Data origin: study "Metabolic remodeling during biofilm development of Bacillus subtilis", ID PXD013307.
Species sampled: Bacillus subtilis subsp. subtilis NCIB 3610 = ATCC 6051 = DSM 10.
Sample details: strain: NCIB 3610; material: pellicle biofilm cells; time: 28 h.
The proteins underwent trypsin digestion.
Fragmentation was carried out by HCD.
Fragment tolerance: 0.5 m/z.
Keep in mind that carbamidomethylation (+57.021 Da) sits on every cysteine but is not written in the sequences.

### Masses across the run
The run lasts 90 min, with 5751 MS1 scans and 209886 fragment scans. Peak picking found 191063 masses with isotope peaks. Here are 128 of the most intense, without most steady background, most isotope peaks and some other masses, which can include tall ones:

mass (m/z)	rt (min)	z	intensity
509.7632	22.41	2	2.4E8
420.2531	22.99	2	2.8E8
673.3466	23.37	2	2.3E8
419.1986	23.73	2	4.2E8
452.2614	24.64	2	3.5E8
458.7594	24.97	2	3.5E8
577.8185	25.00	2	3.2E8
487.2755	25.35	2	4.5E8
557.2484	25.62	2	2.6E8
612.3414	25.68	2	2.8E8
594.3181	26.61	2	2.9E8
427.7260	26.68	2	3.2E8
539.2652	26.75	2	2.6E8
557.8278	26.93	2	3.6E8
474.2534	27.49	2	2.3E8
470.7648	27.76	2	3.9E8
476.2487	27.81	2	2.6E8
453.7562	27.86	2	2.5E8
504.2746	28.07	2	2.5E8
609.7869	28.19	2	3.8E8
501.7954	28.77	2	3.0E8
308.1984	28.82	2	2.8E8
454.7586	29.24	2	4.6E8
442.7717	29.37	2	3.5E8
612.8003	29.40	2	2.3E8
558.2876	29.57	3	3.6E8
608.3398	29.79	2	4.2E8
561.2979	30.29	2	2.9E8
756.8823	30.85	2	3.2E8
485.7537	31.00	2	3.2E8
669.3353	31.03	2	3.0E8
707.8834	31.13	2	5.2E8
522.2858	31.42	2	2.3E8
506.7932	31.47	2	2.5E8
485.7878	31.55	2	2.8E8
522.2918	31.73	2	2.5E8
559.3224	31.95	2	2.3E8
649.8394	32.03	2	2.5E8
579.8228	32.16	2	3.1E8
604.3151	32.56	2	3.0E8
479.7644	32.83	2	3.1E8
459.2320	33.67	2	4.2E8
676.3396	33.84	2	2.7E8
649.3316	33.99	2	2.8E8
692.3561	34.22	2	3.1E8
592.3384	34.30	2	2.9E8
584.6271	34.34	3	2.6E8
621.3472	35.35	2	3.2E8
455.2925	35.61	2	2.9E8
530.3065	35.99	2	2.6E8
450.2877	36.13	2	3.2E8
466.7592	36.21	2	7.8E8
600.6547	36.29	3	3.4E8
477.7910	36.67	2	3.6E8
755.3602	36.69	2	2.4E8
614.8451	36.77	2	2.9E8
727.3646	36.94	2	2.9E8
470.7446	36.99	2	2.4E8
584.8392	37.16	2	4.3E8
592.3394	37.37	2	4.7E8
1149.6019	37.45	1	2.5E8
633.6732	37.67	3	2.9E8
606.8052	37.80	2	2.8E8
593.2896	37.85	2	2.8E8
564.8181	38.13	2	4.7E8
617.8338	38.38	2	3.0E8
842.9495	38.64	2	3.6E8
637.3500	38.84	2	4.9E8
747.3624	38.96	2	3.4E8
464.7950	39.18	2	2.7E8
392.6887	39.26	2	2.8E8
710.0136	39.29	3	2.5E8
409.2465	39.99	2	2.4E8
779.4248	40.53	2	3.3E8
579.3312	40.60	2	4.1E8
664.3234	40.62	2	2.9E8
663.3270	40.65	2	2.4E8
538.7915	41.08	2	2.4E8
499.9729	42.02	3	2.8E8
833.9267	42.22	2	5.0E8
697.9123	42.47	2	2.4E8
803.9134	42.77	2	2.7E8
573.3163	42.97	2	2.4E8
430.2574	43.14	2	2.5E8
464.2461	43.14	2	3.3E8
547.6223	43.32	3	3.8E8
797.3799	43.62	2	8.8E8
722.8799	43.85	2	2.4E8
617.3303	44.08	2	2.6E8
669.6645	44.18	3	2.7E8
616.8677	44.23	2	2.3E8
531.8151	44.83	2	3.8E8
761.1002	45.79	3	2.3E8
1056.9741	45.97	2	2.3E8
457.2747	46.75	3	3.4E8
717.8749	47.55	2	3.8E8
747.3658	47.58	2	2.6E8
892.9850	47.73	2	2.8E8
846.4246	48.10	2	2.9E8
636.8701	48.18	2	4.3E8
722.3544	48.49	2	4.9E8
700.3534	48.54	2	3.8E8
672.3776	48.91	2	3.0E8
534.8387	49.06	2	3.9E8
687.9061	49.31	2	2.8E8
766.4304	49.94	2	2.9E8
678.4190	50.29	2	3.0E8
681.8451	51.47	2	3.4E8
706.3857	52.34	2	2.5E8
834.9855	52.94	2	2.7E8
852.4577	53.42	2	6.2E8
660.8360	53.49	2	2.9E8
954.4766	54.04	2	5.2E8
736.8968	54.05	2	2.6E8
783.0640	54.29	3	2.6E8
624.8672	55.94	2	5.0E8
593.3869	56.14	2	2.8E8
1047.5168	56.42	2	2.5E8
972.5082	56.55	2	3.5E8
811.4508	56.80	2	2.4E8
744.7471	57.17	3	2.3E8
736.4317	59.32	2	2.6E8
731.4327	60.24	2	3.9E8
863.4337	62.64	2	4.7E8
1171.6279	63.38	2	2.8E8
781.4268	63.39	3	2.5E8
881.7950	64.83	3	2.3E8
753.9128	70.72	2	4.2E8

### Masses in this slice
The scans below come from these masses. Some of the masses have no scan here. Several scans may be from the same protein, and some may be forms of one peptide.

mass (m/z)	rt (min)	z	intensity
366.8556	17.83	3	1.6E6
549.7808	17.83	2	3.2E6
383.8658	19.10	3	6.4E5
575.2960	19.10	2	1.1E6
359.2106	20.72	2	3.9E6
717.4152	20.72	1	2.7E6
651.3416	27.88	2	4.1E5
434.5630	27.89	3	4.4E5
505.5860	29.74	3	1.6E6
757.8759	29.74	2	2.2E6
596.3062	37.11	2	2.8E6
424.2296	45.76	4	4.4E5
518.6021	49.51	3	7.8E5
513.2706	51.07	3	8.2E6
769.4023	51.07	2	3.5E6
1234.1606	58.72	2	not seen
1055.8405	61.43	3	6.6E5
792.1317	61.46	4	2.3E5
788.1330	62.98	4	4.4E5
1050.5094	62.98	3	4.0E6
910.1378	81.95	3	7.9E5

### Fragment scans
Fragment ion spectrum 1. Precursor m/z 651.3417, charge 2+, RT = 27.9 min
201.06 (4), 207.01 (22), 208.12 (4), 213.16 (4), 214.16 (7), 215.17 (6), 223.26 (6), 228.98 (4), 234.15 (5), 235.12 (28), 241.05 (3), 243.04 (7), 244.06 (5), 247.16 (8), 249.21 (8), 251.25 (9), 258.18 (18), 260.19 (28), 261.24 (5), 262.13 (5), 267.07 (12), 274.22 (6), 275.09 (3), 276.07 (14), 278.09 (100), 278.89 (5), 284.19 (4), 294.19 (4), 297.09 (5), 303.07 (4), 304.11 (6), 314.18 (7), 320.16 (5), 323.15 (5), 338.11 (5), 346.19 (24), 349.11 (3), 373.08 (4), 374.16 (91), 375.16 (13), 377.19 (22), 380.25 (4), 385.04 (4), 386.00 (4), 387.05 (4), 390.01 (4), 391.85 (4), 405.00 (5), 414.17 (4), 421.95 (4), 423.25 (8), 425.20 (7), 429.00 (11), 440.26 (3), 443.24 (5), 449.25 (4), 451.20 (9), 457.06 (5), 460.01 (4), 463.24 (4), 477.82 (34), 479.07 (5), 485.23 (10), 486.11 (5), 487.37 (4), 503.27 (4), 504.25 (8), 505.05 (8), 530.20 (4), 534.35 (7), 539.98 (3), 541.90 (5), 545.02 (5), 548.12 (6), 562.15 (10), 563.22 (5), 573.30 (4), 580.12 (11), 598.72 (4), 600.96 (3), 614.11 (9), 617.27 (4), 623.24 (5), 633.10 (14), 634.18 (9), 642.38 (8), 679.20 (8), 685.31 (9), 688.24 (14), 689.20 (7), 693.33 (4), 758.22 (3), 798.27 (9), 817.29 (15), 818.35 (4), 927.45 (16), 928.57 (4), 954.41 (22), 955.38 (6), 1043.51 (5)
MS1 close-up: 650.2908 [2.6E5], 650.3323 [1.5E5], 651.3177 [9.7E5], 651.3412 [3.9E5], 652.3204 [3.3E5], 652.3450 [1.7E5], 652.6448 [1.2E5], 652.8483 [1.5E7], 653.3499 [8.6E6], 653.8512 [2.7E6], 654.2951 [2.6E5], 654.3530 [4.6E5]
What each peak is:
- a2, 207.01
- b2, 235.12
- y2, 276.07
- a3, 320.16
- y8^2, 477.82
- b4, 485.23
- y4, 504.25
- b5, 614.11
- y5, 617.27
- b6, 685.31
- y6, 688.24
- y6 iso1, 689.20
- b7, 798.27
- y7, 817.29
- y7 iso1, 818.35
- b8, 927.45
- b8 iso1, 928.57
- y8, 954.41
- y8 iso1, 955.38
Leading candidate: AYIHEAIEVEK - 0.99
Source protein: Uncharacterized protein YdeI (ydeI, P96666)

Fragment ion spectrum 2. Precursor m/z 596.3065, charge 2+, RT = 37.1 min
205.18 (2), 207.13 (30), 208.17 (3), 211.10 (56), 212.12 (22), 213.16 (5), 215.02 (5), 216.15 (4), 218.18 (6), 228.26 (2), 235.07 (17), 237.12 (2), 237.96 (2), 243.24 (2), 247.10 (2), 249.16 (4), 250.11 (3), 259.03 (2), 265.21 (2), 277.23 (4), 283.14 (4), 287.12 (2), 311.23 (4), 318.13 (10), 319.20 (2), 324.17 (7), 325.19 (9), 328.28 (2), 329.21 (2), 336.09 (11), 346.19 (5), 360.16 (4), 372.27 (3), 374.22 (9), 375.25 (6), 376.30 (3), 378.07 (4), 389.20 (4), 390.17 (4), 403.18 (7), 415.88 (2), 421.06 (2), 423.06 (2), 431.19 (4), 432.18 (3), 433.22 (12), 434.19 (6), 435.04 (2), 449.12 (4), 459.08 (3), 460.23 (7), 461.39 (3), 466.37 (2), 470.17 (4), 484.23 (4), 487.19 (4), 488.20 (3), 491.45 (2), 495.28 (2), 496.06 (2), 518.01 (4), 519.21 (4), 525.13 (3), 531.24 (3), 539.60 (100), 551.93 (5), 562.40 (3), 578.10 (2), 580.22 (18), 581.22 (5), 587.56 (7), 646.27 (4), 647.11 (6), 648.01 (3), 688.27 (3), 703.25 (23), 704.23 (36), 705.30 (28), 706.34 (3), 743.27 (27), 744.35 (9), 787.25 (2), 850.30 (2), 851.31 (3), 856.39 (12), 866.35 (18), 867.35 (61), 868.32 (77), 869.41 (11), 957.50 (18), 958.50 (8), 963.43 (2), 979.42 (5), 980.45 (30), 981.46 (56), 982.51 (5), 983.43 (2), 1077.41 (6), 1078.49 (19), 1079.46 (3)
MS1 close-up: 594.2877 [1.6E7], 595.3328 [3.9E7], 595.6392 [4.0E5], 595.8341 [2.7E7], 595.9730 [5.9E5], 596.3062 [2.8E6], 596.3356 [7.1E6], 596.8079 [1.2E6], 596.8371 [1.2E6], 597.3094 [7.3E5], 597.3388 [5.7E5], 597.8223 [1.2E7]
What each peak is:
- a2, 207.13
- y2, 218.18
- b2, 235.07
- b3-H2O, 318.13
- y3-H2O, 328.28
- b3, 336.09
- y3, 346.19
- b4-H2O, 431.19
- y4, 433.22
- b4, 449.12
- y5, 580.22
- y5 iso1, 581.22
- y6, 743.27
- y6 iso1, 744.35
- y7, 856.39
- y8, 957.50
- y8 iso1, 958.50
Leading candidate: AYTLYFSQAK - 0.99
Source protein: Uncharacterized protein YdeI (ydeI, P96666)

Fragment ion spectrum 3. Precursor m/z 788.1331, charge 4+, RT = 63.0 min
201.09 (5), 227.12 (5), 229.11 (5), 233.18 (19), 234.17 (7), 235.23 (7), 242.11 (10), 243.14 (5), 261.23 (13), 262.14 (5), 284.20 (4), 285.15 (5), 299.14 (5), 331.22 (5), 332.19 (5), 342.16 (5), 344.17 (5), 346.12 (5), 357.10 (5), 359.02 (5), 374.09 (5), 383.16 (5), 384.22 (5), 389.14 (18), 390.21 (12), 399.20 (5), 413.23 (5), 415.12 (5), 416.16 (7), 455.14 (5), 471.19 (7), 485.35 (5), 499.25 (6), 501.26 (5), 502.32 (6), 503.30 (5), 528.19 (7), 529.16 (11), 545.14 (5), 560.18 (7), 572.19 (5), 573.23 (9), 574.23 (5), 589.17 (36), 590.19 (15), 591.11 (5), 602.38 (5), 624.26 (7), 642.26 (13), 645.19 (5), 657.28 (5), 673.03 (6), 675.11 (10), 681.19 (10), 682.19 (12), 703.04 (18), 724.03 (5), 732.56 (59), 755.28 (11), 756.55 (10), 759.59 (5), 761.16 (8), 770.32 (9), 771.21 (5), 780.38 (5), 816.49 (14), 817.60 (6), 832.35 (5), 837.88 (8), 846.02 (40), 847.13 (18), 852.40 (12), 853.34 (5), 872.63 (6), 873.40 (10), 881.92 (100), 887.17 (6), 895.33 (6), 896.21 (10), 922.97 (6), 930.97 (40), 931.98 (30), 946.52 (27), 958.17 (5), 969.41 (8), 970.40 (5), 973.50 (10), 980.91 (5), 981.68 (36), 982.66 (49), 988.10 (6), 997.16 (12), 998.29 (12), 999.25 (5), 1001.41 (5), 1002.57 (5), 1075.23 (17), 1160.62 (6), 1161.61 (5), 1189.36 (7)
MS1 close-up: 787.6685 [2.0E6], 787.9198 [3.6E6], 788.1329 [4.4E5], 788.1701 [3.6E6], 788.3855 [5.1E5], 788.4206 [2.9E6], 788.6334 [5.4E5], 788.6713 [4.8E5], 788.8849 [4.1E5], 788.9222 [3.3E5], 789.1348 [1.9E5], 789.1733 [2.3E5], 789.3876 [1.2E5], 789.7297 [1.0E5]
What each peak is:
- b3, 284.20
- b4, 399.20
- y5, 589.17
- y5 iso1, 590.19
- b6, 642.26
- y13^2, 703.04
- b7, 755.28
- y15^2, 816.49
- y8, 832.35
- b16^2, 873.40
- y17^2, 895.33
- y9, 969.41
- y9 iso1, 970.40
- b10, 1160.62
- b10 iso1, 1161.61
Leading candidate: IGLDQDILEYVTSANIACGFHAGDPSVMR - 0.90
Source protein: 5-oxoprolinase subunit A (pxpA, P42963)

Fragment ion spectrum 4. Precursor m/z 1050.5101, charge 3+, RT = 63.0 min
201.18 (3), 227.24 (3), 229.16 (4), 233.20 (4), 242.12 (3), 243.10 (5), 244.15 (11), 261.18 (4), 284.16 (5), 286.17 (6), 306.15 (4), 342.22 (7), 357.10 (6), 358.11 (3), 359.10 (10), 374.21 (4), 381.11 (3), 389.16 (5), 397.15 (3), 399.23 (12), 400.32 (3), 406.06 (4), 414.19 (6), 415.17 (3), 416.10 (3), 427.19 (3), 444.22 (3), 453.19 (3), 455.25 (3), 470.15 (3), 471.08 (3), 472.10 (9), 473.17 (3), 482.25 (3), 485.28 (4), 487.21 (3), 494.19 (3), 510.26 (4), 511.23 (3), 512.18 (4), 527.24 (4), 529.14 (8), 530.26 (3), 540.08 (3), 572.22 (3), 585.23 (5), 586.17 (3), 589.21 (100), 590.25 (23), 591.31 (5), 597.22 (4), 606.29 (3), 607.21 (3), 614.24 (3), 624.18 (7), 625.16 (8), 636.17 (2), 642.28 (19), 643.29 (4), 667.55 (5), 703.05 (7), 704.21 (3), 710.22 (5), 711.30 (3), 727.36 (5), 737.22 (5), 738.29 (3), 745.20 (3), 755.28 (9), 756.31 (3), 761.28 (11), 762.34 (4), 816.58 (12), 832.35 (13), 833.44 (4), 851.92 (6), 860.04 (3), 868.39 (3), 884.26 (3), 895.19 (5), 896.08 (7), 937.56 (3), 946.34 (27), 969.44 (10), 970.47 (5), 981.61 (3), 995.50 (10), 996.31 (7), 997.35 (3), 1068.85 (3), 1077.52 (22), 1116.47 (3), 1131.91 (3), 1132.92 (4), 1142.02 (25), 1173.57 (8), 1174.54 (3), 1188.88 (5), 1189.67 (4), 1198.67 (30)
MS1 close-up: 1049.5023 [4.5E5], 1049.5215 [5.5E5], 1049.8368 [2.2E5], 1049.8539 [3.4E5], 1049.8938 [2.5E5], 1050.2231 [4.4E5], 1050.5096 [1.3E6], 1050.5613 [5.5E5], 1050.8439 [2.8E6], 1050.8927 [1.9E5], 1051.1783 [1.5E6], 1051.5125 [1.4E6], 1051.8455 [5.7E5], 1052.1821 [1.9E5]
Same neutral mass as scan 3, in a different charge state and at about the same time. Shared peaks include scan 3's b3, b4, b6, b7, y5, y8, y9 and y15^2.
What each peak is:
- b3, 284.16
- y2, 306.15
- b4, 399.23
- b4 iso1, 400.32
- b5-NH3, 510.26
- b5, 527.24
- y5, 589.21
- y5 iso1, 590.25
- b6-NH3 or y18-H2O^3, 625.16
- b6, 642.28
- b6 iso1, 643.29
- b7, 755.28
- b7 iso1, 756.31
- y7, 761.28
- y7 iso1, 762.34
- y15^2, 816.58
- y8, 832.35
- y8 iso1, 833.44
- y16^2, 851.92
- b8, 868.39
- y18^2, 946.34
- y9, 969.44
- y9 iso1, 970.47
- y19^2, 995.50
- y10, 1116.47
- y21^2, 1142.02
- y11, 1173.57
- y11 iso1, 1174.54
Leading candidate: IGLDQDILEYVTSANIACGFHAGDPSVMR - 0.99
Source protein: 5-oxoprolinase subunit A (pxpA, P42963)

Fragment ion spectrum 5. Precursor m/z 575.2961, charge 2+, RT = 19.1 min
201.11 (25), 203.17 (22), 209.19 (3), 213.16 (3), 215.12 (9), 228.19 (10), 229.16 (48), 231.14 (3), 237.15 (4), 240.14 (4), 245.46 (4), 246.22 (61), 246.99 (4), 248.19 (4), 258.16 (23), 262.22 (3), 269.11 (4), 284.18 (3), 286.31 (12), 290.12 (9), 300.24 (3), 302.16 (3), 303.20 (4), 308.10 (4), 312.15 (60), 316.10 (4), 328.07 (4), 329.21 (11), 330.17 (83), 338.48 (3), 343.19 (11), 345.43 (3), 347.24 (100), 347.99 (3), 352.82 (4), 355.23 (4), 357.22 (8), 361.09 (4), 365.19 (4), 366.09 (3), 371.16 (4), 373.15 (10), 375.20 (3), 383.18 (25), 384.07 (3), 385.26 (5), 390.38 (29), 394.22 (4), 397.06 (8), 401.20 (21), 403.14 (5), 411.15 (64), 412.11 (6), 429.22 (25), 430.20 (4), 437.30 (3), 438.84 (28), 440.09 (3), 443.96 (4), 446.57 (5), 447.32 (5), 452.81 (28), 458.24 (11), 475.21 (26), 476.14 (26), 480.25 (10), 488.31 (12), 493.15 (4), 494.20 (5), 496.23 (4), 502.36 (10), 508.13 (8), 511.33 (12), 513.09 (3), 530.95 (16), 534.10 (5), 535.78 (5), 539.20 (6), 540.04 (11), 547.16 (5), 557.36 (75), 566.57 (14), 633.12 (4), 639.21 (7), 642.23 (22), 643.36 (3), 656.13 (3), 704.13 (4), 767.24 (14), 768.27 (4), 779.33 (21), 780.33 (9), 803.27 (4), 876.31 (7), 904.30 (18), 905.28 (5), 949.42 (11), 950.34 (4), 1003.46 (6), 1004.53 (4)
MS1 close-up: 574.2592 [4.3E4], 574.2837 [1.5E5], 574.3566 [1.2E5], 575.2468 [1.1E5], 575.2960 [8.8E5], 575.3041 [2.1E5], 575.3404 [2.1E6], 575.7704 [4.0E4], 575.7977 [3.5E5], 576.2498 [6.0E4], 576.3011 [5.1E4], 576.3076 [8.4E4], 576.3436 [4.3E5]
What each peak is:
- b2, 201.11
- y2-H2O, 228.19
- y2-NH3, 229.16
- b3-H2O, 240.14
- y2, 246.22
- b3, 258.16
- a4, 343.19
- y3-H2O, 365.19
- b4, 371.16
- y3, 383.18
- y3 iso1, 384.07
- y6^2, 390.38
- b8^2, 452.81
- y8^2, 475.21
- y4-NH3, 494.20
- b9^2, 502.36
- b5, 508.13
- y4, 511.33
- y9^2, 540.04
- precursor-H2O^2, 566.57
- b6, 639.21
- y5, 642.23
- y5 iso1, 643.36
- b7, 767.24
- b7 iso1, 768.27
- y6, 779.33
- y6 iso1, 780.33
- b8, 904.30
- b8 iso1, 905.28
- y8, 949.42
- y8 iso1, 950.34
- b9, 1003.46
- b9 iso1, 1004.53
Leading candidate: AEGLHMQHVK - 0.99
Source protein: 5-oxoprolinase subunit A (pxpA, P42963)

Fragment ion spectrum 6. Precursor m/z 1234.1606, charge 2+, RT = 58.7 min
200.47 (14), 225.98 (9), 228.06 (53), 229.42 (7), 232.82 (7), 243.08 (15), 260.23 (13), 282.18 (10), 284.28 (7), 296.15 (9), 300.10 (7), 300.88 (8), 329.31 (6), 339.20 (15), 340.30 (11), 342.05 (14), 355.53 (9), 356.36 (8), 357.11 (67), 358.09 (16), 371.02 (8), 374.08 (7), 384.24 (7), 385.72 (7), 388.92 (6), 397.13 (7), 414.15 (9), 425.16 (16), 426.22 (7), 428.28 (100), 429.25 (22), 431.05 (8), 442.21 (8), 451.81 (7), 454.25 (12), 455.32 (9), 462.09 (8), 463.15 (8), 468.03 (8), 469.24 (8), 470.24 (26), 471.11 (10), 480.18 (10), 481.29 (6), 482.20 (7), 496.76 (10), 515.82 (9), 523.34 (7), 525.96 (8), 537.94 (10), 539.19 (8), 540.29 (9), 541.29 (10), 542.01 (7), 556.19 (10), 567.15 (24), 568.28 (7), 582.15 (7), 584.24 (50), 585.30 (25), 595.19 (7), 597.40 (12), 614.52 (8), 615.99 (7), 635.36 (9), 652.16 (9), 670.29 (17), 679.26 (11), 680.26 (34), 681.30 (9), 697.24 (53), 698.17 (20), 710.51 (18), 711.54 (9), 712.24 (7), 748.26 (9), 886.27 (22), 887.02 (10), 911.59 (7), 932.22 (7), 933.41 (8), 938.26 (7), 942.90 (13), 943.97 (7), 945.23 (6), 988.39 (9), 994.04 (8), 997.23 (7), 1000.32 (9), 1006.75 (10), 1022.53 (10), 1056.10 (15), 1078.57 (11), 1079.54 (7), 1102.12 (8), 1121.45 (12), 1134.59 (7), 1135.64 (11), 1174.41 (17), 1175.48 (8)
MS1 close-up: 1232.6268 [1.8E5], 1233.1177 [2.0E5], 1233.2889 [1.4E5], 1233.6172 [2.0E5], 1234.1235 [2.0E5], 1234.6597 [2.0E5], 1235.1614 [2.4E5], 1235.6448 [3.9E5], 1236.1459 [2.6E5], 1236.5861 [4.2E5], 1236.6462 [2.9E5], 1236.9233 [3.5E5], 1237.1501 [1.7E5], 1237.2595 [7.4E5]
What each peak is:
- b2, 228.06
- y2-NH3, 243.08
- y2, 260.23
- b3-H2O, 339.20
- b3, 357.11
- b3 iso1, 358.09
- y4, 428.28
- y4 iso1, 429.25
- a4, 442.21
- b4, 470.24
- b4 iso1, 471.11
- y5-H2O, 523.34
- y5, 541.29
- a5, 556.19
- b5-NH3, 567.15
- b5-NH3 iso1, 568.28
- b5, 584.24
- b5 iso1, 585.30
- y6, 670.29
- b6-H2O, 679.26
- b6-NH3, 680.26
- b6-NH3 iso1, 681.30
- b6, 697.24
- b6 iso1, 698.17
- y18^2, 1056.10
- y10, 1174.41
- y10 iso1, 1175.48
Leading candidate: NIELNIPEELQNKFDEIPALK - 0.99
Source protein: Uncharacterized protein YdeI (ydeI, P96666)

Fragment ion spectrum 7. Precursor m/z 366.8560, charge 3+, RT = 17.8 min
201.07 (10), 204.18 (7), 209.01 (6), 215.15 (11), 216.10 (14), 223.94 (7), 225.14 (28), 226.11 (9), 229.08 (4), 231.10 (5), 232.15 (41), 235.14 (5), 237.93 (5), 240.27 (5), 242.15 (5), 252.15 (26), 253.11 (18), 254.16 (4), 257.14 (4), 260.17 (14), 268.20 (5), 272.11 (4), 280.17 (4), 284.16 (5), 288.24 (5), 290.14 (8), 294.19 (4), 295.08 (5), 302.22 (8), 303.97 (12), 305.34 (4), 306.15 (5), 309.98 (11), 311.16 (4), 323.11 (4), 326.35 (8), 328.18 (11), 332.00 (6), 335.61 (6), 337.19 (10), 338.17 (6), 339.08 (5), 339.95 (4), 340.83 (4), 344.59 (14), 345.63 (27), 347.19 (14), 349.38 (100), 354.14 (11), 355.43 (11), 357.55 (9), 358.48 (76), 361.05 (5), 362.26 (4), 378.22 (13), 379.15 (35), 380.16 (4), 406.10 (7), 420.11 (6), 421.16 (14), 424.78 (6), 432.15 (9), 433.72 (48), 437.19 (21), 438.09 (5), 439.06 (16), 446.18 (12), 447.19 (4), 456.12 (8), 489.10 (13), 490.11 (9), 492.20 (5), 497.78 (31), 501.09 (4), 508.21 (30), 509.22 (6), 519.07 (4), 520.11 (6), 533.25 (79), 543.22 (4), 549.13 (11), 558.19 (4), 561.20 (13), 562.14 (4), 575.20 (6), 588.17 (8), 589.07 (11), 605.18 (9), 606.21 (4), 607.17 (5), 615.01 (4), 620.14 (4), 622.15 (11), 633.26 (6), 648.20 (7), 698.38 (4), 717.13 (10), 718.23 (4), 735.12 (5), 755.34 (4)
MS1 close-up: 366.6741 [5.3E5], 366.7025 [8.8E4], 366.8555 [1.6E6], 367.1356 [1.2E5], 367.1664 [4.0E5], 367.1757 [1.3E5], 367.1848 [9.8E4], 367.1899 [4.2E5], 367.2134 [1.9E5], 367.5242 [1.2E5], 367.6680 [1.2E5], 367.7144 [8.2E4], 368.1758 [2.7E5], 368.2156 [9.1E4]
What each peak is:
- b2, 216.10
- y2, 260.17
- y3, 347.19
- y6^2, 349.38
- y7^2, 378.22
- y4, 446.18
- y4 iso1, 447.19
- y5, 561.20
- y5 iso1, 562.14
- y6, 698.38
- y7, 755.34
Leading candidate: SQQGHDVSLK - 0.99
Source protein: 5-oxoprolinase subunit A (pxpA, P42963)

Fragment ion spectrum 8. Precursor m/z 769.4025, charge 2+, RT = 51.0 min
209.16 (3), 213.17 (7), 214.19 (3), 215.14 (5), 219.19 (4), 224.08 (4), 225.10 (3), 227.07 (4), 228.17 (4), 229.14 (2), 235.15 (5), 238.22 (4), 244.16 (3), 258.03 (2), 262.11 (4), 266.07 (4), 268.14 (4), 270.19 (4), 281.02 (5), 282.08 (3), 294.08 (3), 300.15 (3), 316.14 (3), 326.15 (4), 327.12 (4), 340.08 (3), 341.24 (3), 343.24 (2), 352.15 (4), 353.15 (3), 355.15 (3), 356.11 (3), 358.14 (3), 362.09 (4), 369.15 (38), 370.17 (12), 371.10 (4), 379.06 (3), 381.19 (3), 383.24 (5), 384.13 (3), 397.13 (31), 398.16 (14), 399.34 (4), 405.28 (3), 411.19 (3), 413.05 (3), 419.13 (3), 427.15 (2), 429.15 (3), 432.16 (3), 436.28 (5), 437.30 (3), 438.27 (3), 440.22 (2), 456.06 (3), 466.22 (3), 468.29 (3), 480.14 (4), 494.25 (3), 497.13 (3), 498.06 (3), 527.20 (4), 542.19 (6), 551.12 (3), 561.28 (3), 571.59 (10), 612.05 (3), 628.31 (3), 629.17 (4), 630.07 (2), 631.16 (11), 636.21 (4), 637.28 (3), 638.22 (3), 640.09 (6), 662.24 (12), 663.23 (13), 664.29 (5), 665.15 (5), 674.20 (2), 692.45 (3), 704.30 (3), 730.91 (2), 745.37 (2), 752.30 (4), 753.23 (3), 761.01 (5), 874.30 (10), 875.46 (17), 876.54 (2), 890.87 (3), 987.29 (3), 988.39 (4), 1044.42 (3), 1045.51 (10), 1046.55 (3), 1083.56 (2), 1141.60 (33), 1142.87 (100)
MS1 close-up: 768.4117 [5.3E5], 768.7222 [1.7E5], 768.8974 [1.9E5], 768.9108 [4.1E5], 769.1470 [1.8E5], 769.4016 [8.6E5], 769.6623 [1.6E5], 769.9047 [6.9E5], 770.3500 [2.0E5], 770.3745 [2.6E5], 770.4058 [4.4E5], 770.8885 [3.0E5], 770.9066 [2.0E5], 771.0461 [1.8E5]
What each peak is:
- a4, 369.15
- b4, 397.13
- y4, 436.28
- a5, 466.22
- b6, 551.12
- y11^2, 571.59
- y6, 662.24
- y8, 874.30
- y11, 1141.60
Leading candidate: MGAHPGLPDLLGFGR - 0.99
Source protein: 5-oxoprolinase subunit A (pxpA, P42963)

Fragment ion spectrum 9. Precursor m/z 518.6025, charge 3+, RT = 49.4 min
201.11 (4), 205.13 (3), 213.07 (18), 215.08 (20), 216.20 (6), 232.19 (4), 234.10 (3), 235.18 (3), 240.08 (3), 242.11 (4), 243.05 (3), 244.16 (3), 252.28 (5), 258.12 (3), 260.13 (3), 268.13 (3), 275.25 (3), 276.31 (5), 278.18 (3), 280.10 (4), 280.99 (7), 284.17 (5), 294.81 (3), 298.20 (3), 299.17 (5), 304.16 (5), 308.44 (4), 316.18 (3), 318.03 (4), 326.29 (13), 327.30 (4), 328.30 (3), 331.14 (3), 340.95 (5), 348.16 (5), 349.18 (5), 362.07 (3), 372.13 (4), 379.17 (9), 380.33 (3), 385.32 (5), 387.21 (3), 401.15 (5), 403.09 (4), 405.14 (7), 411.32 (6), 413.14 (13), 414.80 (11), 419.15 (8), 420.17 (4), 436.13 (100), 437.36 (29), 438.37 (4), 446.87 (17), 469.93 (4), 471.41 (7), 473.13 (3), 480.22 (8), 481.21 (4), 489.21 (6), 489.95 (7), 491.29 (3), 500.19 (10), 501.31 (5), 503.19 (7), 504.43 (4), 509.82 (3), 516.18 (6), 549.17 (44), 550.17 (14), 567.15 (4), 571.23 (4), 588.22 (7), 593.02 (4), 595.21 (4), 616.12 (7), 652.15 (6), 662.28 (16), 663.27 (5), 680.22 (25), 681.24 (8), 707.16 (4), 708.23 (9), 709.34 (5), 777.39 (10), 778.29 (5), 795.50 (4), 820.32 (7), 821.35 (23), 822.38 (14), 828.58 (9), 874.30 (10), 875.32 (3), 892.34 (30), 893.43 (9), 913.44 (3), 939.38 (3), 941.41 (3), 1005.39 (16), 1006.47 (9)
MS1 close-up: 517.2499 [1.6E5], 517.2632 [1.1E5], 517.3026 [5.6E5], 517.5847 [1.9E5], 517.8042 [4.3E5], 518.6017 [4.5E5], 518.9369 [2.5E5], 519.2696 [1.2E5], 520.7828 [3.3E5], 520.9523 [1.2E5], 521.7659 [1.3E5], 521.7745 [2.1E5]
Compared with scan 8, the neutral mass is about 16.00 Da heavier. Shared peaks include that scan's y4, y6 and y8. Shifted by that mass: that scan's b4 to 413.14, b6 to 567.15.
What each peak is:
- y2-NH3, 215.08
- y2, 232.19
- y3, 379.17
- y3 iso1, 380.33
- b4, 413.14
- y4-NH3, 419.15
- y4, 436.13
- b9^2, 446.87
- y5, 549.17
- y5 iso1, 550.17
- b6, 567.15
- y6, 662.28
- y6 iso1, 663.27
- b7, 680.22
- b7 iso1, 681.24
- y7 or b8, 777.39
- y8, 874.30
- y8 iso1, 875.32
- b9, 892.34
- b9 iso1, 893.43
- b10, 1005.39
- b10 iso1, 1006.47
Leading candidate: M(ox)GAHPGLPDLLGFGR - 0.99
Source protein: 5-oxoprolinase subunit A (pxpA, P42963)

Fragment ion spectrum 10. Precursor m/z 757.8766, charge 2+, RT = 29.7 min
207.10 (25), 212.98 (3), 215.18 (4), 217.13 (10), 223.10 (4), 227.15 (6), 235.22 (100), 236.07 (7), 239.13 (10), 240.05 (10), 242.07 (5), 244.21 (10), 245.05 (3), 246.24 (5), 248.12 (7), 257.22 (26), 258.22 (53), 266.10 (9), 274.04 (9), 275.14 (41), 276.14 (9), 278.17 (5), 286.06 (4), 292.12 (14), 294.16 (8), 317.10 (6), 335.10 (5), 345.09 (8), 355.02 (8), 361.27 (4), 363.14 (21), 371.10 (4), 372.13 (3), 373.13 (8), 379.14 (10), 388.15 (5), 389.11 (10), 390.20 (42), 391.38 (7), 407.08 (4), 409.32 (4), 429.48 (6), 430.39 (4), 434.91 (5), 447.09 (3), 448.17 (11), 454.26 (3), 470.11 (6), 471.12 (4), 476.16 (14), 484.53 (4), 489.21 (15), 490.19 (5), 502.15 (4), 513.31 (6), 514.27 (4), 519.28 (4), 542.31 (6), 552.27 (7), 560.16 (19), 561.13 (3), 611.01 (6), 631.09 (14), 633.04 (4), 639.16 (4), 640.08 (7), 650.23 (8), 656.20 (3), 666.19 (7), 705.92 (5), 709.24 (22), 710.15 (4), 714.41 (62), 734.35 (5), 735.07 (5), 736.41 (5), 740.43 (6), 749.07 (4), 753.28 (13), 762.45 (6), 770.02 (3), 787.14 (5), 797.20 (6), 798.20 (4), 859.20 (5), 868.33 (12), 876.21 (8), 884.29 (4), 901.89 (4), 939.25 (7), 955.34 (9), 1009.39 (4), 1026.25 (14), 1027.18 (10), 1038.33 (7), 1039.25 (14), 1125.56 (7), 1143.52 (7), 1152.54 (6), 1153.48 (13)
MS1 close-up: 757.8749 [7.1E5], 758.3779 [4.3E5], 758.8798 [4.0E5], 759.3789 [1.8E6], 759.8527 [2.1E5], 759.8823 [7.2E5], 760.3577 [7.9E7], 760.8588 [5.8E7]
What each peak is:
- a2, 207.10
- b2-H2O, 217.13
- b2, 235.22
- y2-H2O, 257.22
- b3-H2O, 274.04
- y2, 275.14
- b3, 292.12
- a4, 335.10
- b4-H2O, 345.09
- b4, 363.14
- y3, 390.20
- y3 iso1, 391.38
- a5, 448.17
- b5, 476.16
- y4, 489.21
- y4 iso1, 490.19
- y5-H2O, 542.31
- y5, 560.16
- y5 iso1, 561.13
- y6, 631.09
- b6, 639.16
- y13^2, 709.24
- b7, 753.28
- y7, 762.45
- b8, 884.29
- b9, 955.34
- b10-NH3, 1009.39
- b10, 1026.25
- b10 iso1, 1027.18
- y9, 1039.25
- b11, 1125.56
- y10, 1152.54
Leading candidate: PHGALYNMAAVDQK - 0.99
Source protein: 5-oxoprolinase subunit A (pxpA, P42963)

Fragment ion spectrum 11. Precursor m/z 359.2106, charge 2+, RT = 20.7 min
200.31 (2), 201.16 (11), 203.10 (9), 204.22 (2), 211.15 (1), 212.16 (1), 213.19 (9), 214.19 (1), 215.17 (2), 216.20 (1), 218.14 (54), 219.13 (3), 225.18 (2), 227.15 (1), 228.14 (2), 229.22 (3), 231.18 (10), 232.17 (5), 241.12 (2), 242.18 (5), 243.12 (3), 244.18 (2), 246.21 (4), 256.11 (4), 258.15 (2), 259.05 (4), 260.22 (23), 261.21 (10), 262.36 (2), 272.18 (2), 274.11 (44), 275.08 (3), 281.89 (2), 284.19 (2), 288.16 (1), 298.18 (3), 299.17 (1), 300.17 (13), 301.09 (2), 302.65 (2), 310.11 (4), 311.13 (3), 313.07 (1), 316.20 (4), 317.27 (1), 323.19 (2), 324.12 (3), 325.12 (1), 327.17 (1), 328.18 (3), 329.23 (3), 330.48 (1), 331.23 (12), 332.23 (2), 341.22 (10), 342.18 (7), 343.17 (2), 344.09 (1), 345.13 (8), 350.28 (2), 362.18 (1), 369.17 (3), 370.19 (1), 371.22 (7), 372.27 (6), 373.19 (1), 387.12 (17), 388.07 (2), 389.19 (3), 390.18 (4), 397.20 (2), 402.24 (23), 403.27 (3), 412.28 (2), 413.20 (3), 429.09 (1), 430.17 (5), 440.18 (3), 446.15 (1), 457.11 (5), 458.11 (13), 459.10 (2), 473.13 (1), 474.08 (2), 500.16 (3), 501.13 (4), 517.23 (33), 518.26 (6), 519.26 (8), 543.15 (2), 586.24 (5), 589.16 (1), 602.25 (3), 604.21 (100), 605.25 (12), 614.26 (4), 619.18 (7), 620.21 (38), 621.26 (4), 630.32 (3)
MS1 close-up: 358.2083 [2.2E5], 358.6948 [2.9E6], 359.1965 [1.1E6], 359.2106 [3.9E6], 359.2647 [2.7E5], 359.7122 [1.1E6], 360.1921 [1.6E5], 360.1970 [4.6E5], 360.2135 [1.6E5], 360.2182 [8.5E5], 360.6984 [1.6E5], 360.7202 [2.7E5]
What each peak is:
- b2, 201.16
- y2, 218.14
- b3-H2O, 298.18
- b3, 316.20
- y3, 331.23
- b4-H2O, 369.17
- b4-H2O iso1, 370.19
- b4, 387.12
- b4 iso1, 388.07
- y4, 402.24
- y4 iso1, 403.27
- y5, 517.23
- y5 iso1, 518.26
- y6, 604.21
- y6 iso1, 605.25
Leading candidate: LSDAIAK - 0.95
Source protein: 5-oxoprolinase subunit A (pxpA, P42963)

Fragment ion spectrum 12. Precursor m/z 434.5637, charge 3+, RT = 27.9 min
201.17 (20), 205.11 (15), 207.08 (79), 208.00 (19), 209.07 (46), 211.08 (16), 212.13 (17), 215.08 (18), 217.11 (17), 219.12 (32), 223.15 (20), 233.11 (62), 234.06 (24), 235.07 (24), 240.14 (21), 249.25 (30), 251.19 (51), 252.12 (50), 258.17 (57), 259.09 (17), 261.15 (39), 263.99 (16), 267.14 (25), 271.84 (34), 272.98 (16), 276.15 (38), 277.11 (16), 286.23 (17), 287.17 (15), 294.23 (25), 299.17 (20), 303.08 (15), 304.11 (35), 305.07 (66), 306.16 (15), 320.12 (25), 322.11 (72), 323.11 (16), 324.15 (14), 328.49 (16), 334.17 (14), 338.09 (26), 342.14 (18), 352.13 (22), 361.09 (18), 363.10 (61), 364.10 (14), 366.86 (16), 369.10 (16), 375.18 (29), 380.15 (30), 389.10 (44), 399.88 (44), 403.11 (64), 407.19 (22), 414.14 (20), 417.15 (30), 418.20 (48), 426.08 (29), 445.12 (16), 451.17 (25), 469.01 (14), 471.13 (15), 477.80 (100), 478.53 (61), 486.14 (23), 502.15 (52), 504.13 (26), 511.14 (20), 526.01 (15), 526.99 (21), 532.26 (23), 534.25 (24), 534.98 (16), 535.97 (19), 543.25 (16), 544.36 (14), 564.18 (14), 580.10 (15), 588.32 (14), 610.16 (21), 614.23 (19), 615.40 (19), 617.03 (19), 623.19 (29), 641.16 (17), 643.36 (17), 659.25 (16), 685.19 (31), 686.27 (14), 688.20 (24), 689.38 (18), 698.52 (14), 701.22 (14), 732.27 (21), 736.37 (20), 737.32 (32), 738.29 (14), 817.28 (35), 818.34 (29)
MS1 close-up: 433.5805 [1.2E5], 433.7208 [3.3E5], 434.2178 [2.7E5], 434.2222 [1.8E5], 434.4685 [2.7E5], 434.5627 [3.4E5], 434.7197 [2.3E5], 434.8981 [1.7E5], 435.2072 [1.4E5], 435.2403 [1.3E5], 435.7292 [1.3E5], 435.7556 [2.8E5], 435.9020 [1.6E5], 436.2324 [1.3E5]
Same neutral mass as scan 1, at another charge and at about the same time. Recurring here: scan 1's b2, b5, b6, y2, y4, y6, y7 and y8^2.
What each peak is:
- a2, 207.08
- b2, 235.07
- y2, 276.15
- a3, 320.12
- y3, 375.18
- b7^2, 399.88
- y8^2, 477.80
- y4, 504.13
- y9^2, 534.25
- b5, 614.23
- b6, 685.19
- b6 iso1, 686.27
- y6, 688.20
- y7, 817.28
Leading candidate: AYIHEAIEVEK - 0.99
Source protein: Uncharacterized protein YdeI (ydeI, P96666)

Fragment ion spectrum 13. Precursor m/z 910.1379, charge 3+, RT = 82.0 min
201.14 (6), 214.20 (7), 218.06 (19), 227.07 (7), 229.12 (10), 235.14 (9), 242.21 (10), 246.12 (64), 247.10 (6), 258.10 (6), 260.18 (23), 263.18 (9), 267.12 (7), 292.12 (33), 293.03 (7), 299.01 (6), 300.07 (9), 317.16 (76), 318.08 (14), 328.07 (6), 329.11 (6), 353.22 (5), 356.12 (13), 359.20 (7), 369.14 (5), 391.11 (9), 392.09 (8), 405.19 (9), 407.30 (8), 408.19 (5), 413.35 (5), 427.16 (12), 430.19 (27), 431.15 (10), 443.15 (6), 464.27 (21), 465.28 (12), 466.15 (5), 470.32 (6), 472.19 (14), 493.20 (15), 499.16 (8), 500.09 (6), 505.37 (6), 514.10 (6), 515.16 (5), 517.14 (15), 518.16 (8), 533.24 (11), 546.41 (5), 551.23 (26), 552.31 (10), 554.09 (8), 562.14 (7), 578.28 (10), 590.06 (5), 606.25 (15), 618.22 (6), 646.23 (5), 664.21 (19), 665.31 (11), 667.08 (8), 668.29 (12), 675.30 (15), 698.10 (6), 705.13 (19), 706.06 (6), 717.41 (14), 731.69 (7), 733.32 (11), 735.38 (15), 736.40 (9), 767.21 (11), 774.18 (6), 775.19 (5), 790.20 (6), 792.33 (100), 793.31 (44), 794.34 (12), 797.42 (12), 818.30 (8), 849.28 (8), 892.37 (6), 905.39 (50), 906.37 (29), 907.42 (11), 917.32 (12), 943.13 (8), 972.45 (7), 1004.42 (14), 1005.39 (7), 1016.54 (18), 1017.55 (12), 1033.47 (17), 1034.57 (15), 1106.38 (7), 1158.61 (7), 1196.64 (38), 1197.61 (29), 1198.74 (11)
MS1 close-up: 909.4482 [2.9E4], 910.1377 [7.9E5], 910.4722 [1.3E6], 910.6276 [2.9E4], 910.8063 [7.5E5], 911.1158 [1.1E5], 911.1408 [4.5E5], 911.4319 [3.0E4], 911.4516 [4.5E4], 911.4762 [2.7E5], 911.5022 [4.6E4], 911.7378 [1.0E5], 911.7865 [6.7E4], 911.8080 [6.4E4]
What each peak is:
- a2, 218.06
- b2, 246.12
- y2, 260.18
- b3-NH3, 300.07
- b3, 317.16
- y3, 407.30
- b4, 430.19
- b4 iso1, 431.15
- y4, 464.27
- b5-H2O, 499.16
- b5, 517.14
- y5-H2O, 533.24
- y5, 551.23
- y5 iso1, 552.31
- y6, 664.21
- y6 iso1, 665.31
- b12^2, 668.29
- b13^2 or y7-H2O, 717.41
- y7, 735.38
- y7 iso1, 736.40
- y8, 792.33
- y8 iso1, 793.31
- y9, 905.39
- y9 iso1, 906.37
- y10-NH3, 1016.54
- y10-NH3 iso1, 1017.55
- y10 or b19^2, 1033.47
- b10, 1106.38
- y11, 1196.64
- y11 iso1, 1197.61
Leading candidate: NMAISPEEAYDLVVYQIGALSGFLK - 0.99
Source protein: 5-oxoprolinase subunit A (pxpA, P42963)

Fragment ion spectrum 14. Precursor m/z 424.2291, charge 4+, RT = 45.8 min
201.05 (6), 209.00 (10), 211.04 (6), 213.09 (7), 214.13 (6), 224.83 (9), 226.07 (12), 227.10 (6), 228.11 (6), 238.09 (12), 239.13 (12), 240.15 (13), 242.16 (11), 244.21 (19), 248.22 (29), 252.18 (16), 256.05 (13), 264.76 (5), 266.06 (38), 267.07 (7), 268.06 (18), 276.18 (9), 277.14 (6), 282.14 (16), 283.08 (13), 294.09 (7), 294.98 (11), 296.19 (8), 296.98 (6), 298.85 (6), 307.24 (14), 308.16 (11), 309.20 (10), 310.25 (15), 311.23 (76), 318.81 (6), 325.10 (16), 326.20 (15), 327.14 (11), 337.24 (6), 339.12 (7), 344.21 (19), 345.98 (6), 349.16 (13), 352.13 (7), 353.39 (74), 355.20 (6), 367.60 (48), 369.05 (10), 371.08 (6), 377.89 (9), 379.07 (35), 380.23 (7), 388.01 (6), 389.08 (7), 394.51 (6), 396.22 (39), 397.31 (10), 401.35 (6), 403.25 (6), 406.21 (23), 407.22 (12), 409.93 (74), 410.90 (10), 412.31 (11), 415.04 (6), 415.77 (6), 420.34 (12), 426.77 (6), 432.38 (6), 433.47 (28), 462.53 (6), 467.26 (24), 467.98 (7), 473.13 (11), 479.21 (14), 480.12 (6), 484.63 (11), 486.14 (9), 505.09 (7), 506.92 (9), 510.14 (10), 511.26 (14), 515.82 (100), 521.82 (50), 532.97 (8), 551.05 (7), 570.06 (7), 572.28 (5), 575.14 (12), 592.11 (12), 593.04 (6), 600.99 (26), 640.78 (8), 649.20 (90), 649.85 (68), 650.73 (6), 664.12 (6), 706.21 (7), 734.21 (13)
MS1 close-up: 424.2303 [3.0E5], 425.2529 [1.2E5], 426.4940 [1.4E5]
What each peak is:
- b6^2, 276.18
- y6^2, 353.39
- b4-H2O, 379.07
- b4-H2O iso1, 380.23
- y7^2, 409.93
- y8^2, 467.26
- y9^2, 515.82
- y15^3, 521.82
- y11^2, 600.99
- y12^2, 649.20
Leading candidate: MGAHPGLPDLLGFGRR - 0.99
Source protein: 5-oxoprolinase subunit A (pxpA, P42963)

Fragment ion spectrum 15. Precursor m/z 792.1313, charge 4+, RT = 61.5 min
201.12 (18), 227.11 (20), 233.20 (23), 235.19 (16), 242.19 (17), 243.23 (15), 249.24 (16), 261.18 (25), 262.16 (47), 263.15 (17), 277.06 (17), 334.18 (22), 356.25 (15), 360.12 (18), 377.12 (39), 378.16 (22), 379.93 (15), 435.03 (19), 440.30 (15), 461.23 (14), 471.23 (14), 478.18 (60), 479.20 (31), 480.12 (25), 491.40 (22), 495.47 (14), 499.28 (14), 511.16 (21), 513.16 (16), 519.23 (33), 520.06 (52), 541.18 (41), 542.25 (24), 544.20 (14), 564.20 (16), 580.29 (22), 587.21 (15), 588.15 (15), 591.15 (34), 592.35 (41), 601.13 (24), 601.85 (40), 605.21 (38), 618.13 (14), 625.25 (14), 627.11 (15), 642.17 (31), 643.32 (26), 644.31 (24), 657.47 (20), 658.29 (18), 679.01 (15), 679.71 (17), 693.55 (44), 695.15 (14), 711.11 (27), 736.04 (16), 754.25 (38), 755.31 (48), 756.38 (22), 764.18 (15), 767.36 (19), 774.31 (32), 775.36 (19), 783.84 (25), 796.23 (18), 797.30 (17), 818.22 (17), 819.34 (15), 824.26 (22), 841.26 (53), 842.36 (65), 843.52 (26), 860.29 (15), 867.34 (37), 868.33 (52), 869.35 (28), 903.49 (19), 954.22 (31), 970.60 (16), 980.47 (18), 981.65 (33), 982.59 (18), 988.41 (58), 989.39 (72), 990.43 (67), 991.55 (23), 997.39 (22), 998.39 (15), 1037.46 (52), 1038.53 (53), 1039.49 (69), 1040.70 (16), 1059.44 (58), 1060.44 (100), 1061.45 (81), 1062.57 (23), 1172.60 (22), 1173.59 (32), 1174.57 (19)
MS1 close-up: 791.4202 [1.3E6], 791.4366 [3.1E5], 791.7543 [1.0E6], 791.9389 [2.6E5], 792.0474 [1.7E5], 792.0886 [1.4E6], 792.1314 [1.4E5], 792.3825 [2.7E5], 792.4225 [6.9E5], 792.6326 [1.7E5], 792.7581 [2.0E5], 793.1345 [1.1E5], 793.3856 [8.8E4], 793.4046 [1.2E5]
Relative to scan 4, the neutral mass is about 15.99 Da heavier. The peaks in common include scan 4's b6, b7 and b8. Shifted by that mass, divided by the ion's charge: that scan's y5 to 605.21, y15^2 to 824.26, y18^2 to 954.22.
What each peak is:
- y5-H2O, 587.21
- y5, 605.21
- b6-NH3, 625.25
- b6, 642.17
- b7, 755.31
- b7 iso1, 756.38
- y14^2, 767.36
- y15^2, 824.26
- y23^3, 842.36
- b8, 868.33
- b8 iso1, 869.35
- y17^2, 903.49
- y18^2, 954.22
- b18^2, 989.39
- b9, 997.39
- b9 iso1, 998.39
Leading candidate: IGLDQDILEYVTSANIACGFHAGDPSVM(ox)R - 0.90
Source protein: 5-oxoprolinase subunit A (pxpA, P42963)

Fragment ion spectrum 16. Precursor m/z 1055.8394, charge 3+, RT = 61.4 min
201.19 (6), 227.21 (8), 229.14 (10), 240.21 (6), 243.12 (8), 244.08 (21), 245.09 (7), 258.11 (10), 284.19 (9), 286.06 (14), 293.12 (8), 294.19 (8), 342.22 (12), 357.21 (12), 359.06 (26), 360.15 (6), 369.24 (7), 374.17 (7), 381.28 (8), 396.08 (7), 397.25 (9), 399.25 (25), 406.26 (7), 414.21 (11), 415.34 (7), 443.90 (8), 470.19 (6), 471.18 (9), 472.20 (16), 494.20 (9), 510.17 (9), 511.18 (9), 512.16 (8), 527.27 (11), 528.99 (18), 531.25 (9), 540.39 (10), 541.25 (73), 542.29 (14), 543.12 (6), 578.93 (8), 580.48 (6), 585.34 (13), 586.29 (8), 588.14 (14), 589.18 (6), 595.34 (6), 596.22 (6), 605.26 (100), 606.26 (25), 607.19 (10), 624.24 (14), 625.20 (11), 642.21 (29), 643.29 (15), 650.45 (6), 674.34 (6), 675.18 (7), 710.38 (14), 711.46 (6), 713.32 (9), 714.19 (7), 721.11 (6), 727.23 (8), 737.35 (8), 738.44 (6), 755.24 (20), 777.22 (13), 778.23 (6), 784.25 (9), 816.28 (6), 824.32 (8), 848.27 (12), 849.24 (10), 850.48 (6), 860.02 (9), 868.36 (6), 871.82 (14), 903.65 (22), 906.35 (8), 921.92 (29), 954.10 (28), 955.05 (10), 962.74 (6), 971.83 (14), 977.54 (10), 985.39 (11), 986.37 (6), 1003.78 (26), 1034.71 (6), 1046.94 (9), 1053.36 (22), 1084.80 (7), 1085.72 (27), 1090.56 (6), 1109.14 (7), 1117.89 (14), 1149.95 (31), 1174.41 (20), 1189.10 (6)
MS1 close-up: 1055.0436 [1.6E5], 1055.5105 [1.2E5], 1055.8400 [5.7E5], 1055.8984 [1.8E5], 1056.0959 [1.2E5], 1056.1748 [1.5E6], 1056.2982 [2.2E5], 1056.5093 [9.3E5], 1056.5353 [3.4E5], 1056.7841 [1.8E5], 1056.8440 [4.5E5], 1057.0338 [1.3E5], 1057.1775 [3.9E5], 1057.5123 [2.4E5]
Same neutral mass as scan 15, at another charge and at about the same time. Shared peaks include that scan's b6, b7, b8, y5, y15^2, y17^2 and y18^2.
What each peak is:
- b3, 284.19
- b4, 399.25
- b5-NH3, 510.17
- b5, 527.27
- y11^2, 595.34
- y5, 605.26
- y5 iso1, 606.26
- b6-H2O, 624.24
- b6, 642.21
- b6 iso1, 643.29
- b7-H2O, 737.35
- b7, 755.24
- y7, 777.22
- y7 iso1, 778.23
- y15^2, 824.32
- y8, 848.27
- y16^2, 860.02
- b8, 868.36
- y17^2, 903.65
- y18^2, 954.10
- y9, 985.39
- y9 iso1, 986.37
- y19^2, 1003.78
- y21^2, 1149.95
Leading candidate: IGLDQDILEYVTSANIACGFHAGDPSVM(ox)R - 0.99
Source protein: 5-oxoprolinase subunit A (pxpA, P42963)

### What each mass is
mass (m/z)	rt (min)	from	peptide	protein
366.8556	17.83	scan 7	SQQGHDVSLK	pxpA
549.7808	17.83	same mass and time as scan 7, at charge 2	SQQGHDVSLK	pxpA
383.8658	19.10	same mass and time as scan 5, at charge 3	AEGLHMQHVK	pxpA
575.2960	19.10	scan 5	AEGLHMQHVK	pxpA
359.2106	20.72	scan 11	LSDAIAK	pxpA
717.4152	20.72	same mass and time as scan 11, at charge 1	LSDAIAK	pxpA
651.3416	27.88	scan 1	AYIHEAIEVEK	ydeI
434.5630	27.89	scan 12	AYIHEAIEVEK	ydeI
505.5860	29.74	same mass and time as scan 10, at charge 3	PHGALYNMAAVDQK	pxpA
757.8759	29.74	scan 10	PHGALYNMAAVDQK	pxpA
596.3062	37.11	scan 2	AYTLYFSQAK	ydeI
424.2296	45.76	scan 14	MGAHPGLPDLLGFGRR	pxpA
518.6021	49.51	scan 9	M(ox)GAHPGLPDLLGFGR	pxpA
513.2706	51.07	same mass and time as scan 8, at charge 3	MGAHPGLPDLLGFGR	pxpA
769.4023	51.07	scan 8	MGAHPGLPDLLGFGR	pxpA
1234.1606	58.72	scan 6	NIELNIPEELQNKFDEIPALK	ydeI
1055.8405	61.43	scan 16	IGLDQDILEYVTSANIACGFHAGDPSVM(ox)R	pxpA
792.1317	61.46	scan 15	IGLDQDILEYVTSANIACGFHAGDPSVM(ox)R	pxpA
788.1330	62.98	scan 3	IGLDQDILEYVTSANIACGFHAGDPSVMR	pxpA
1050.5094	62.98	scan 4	IGLDQDILEYVTSANIACGFHAGDPSVMR	pxpA
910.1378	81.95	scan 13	NMAISPEEAYDLVVYQIGALSGFLK	pxpA

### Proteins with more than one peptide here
- Scans 1, 2, 6 and 12: 3 peptides of Uncharacterized protein YdeI (ydeI, P96666). These scans cover residues 111-121, 131-151 and 164-173 of its 197 residues.
- Scans 3, 4, 5, 7, 8, 9, 10, 11, 13, 14, 15 and 16: 8 peptides of 5-oxoprolinase subunit A (pxpA, P42963). These scans cover residues 19-47, 60-131 and 208-217 of its 257 residues.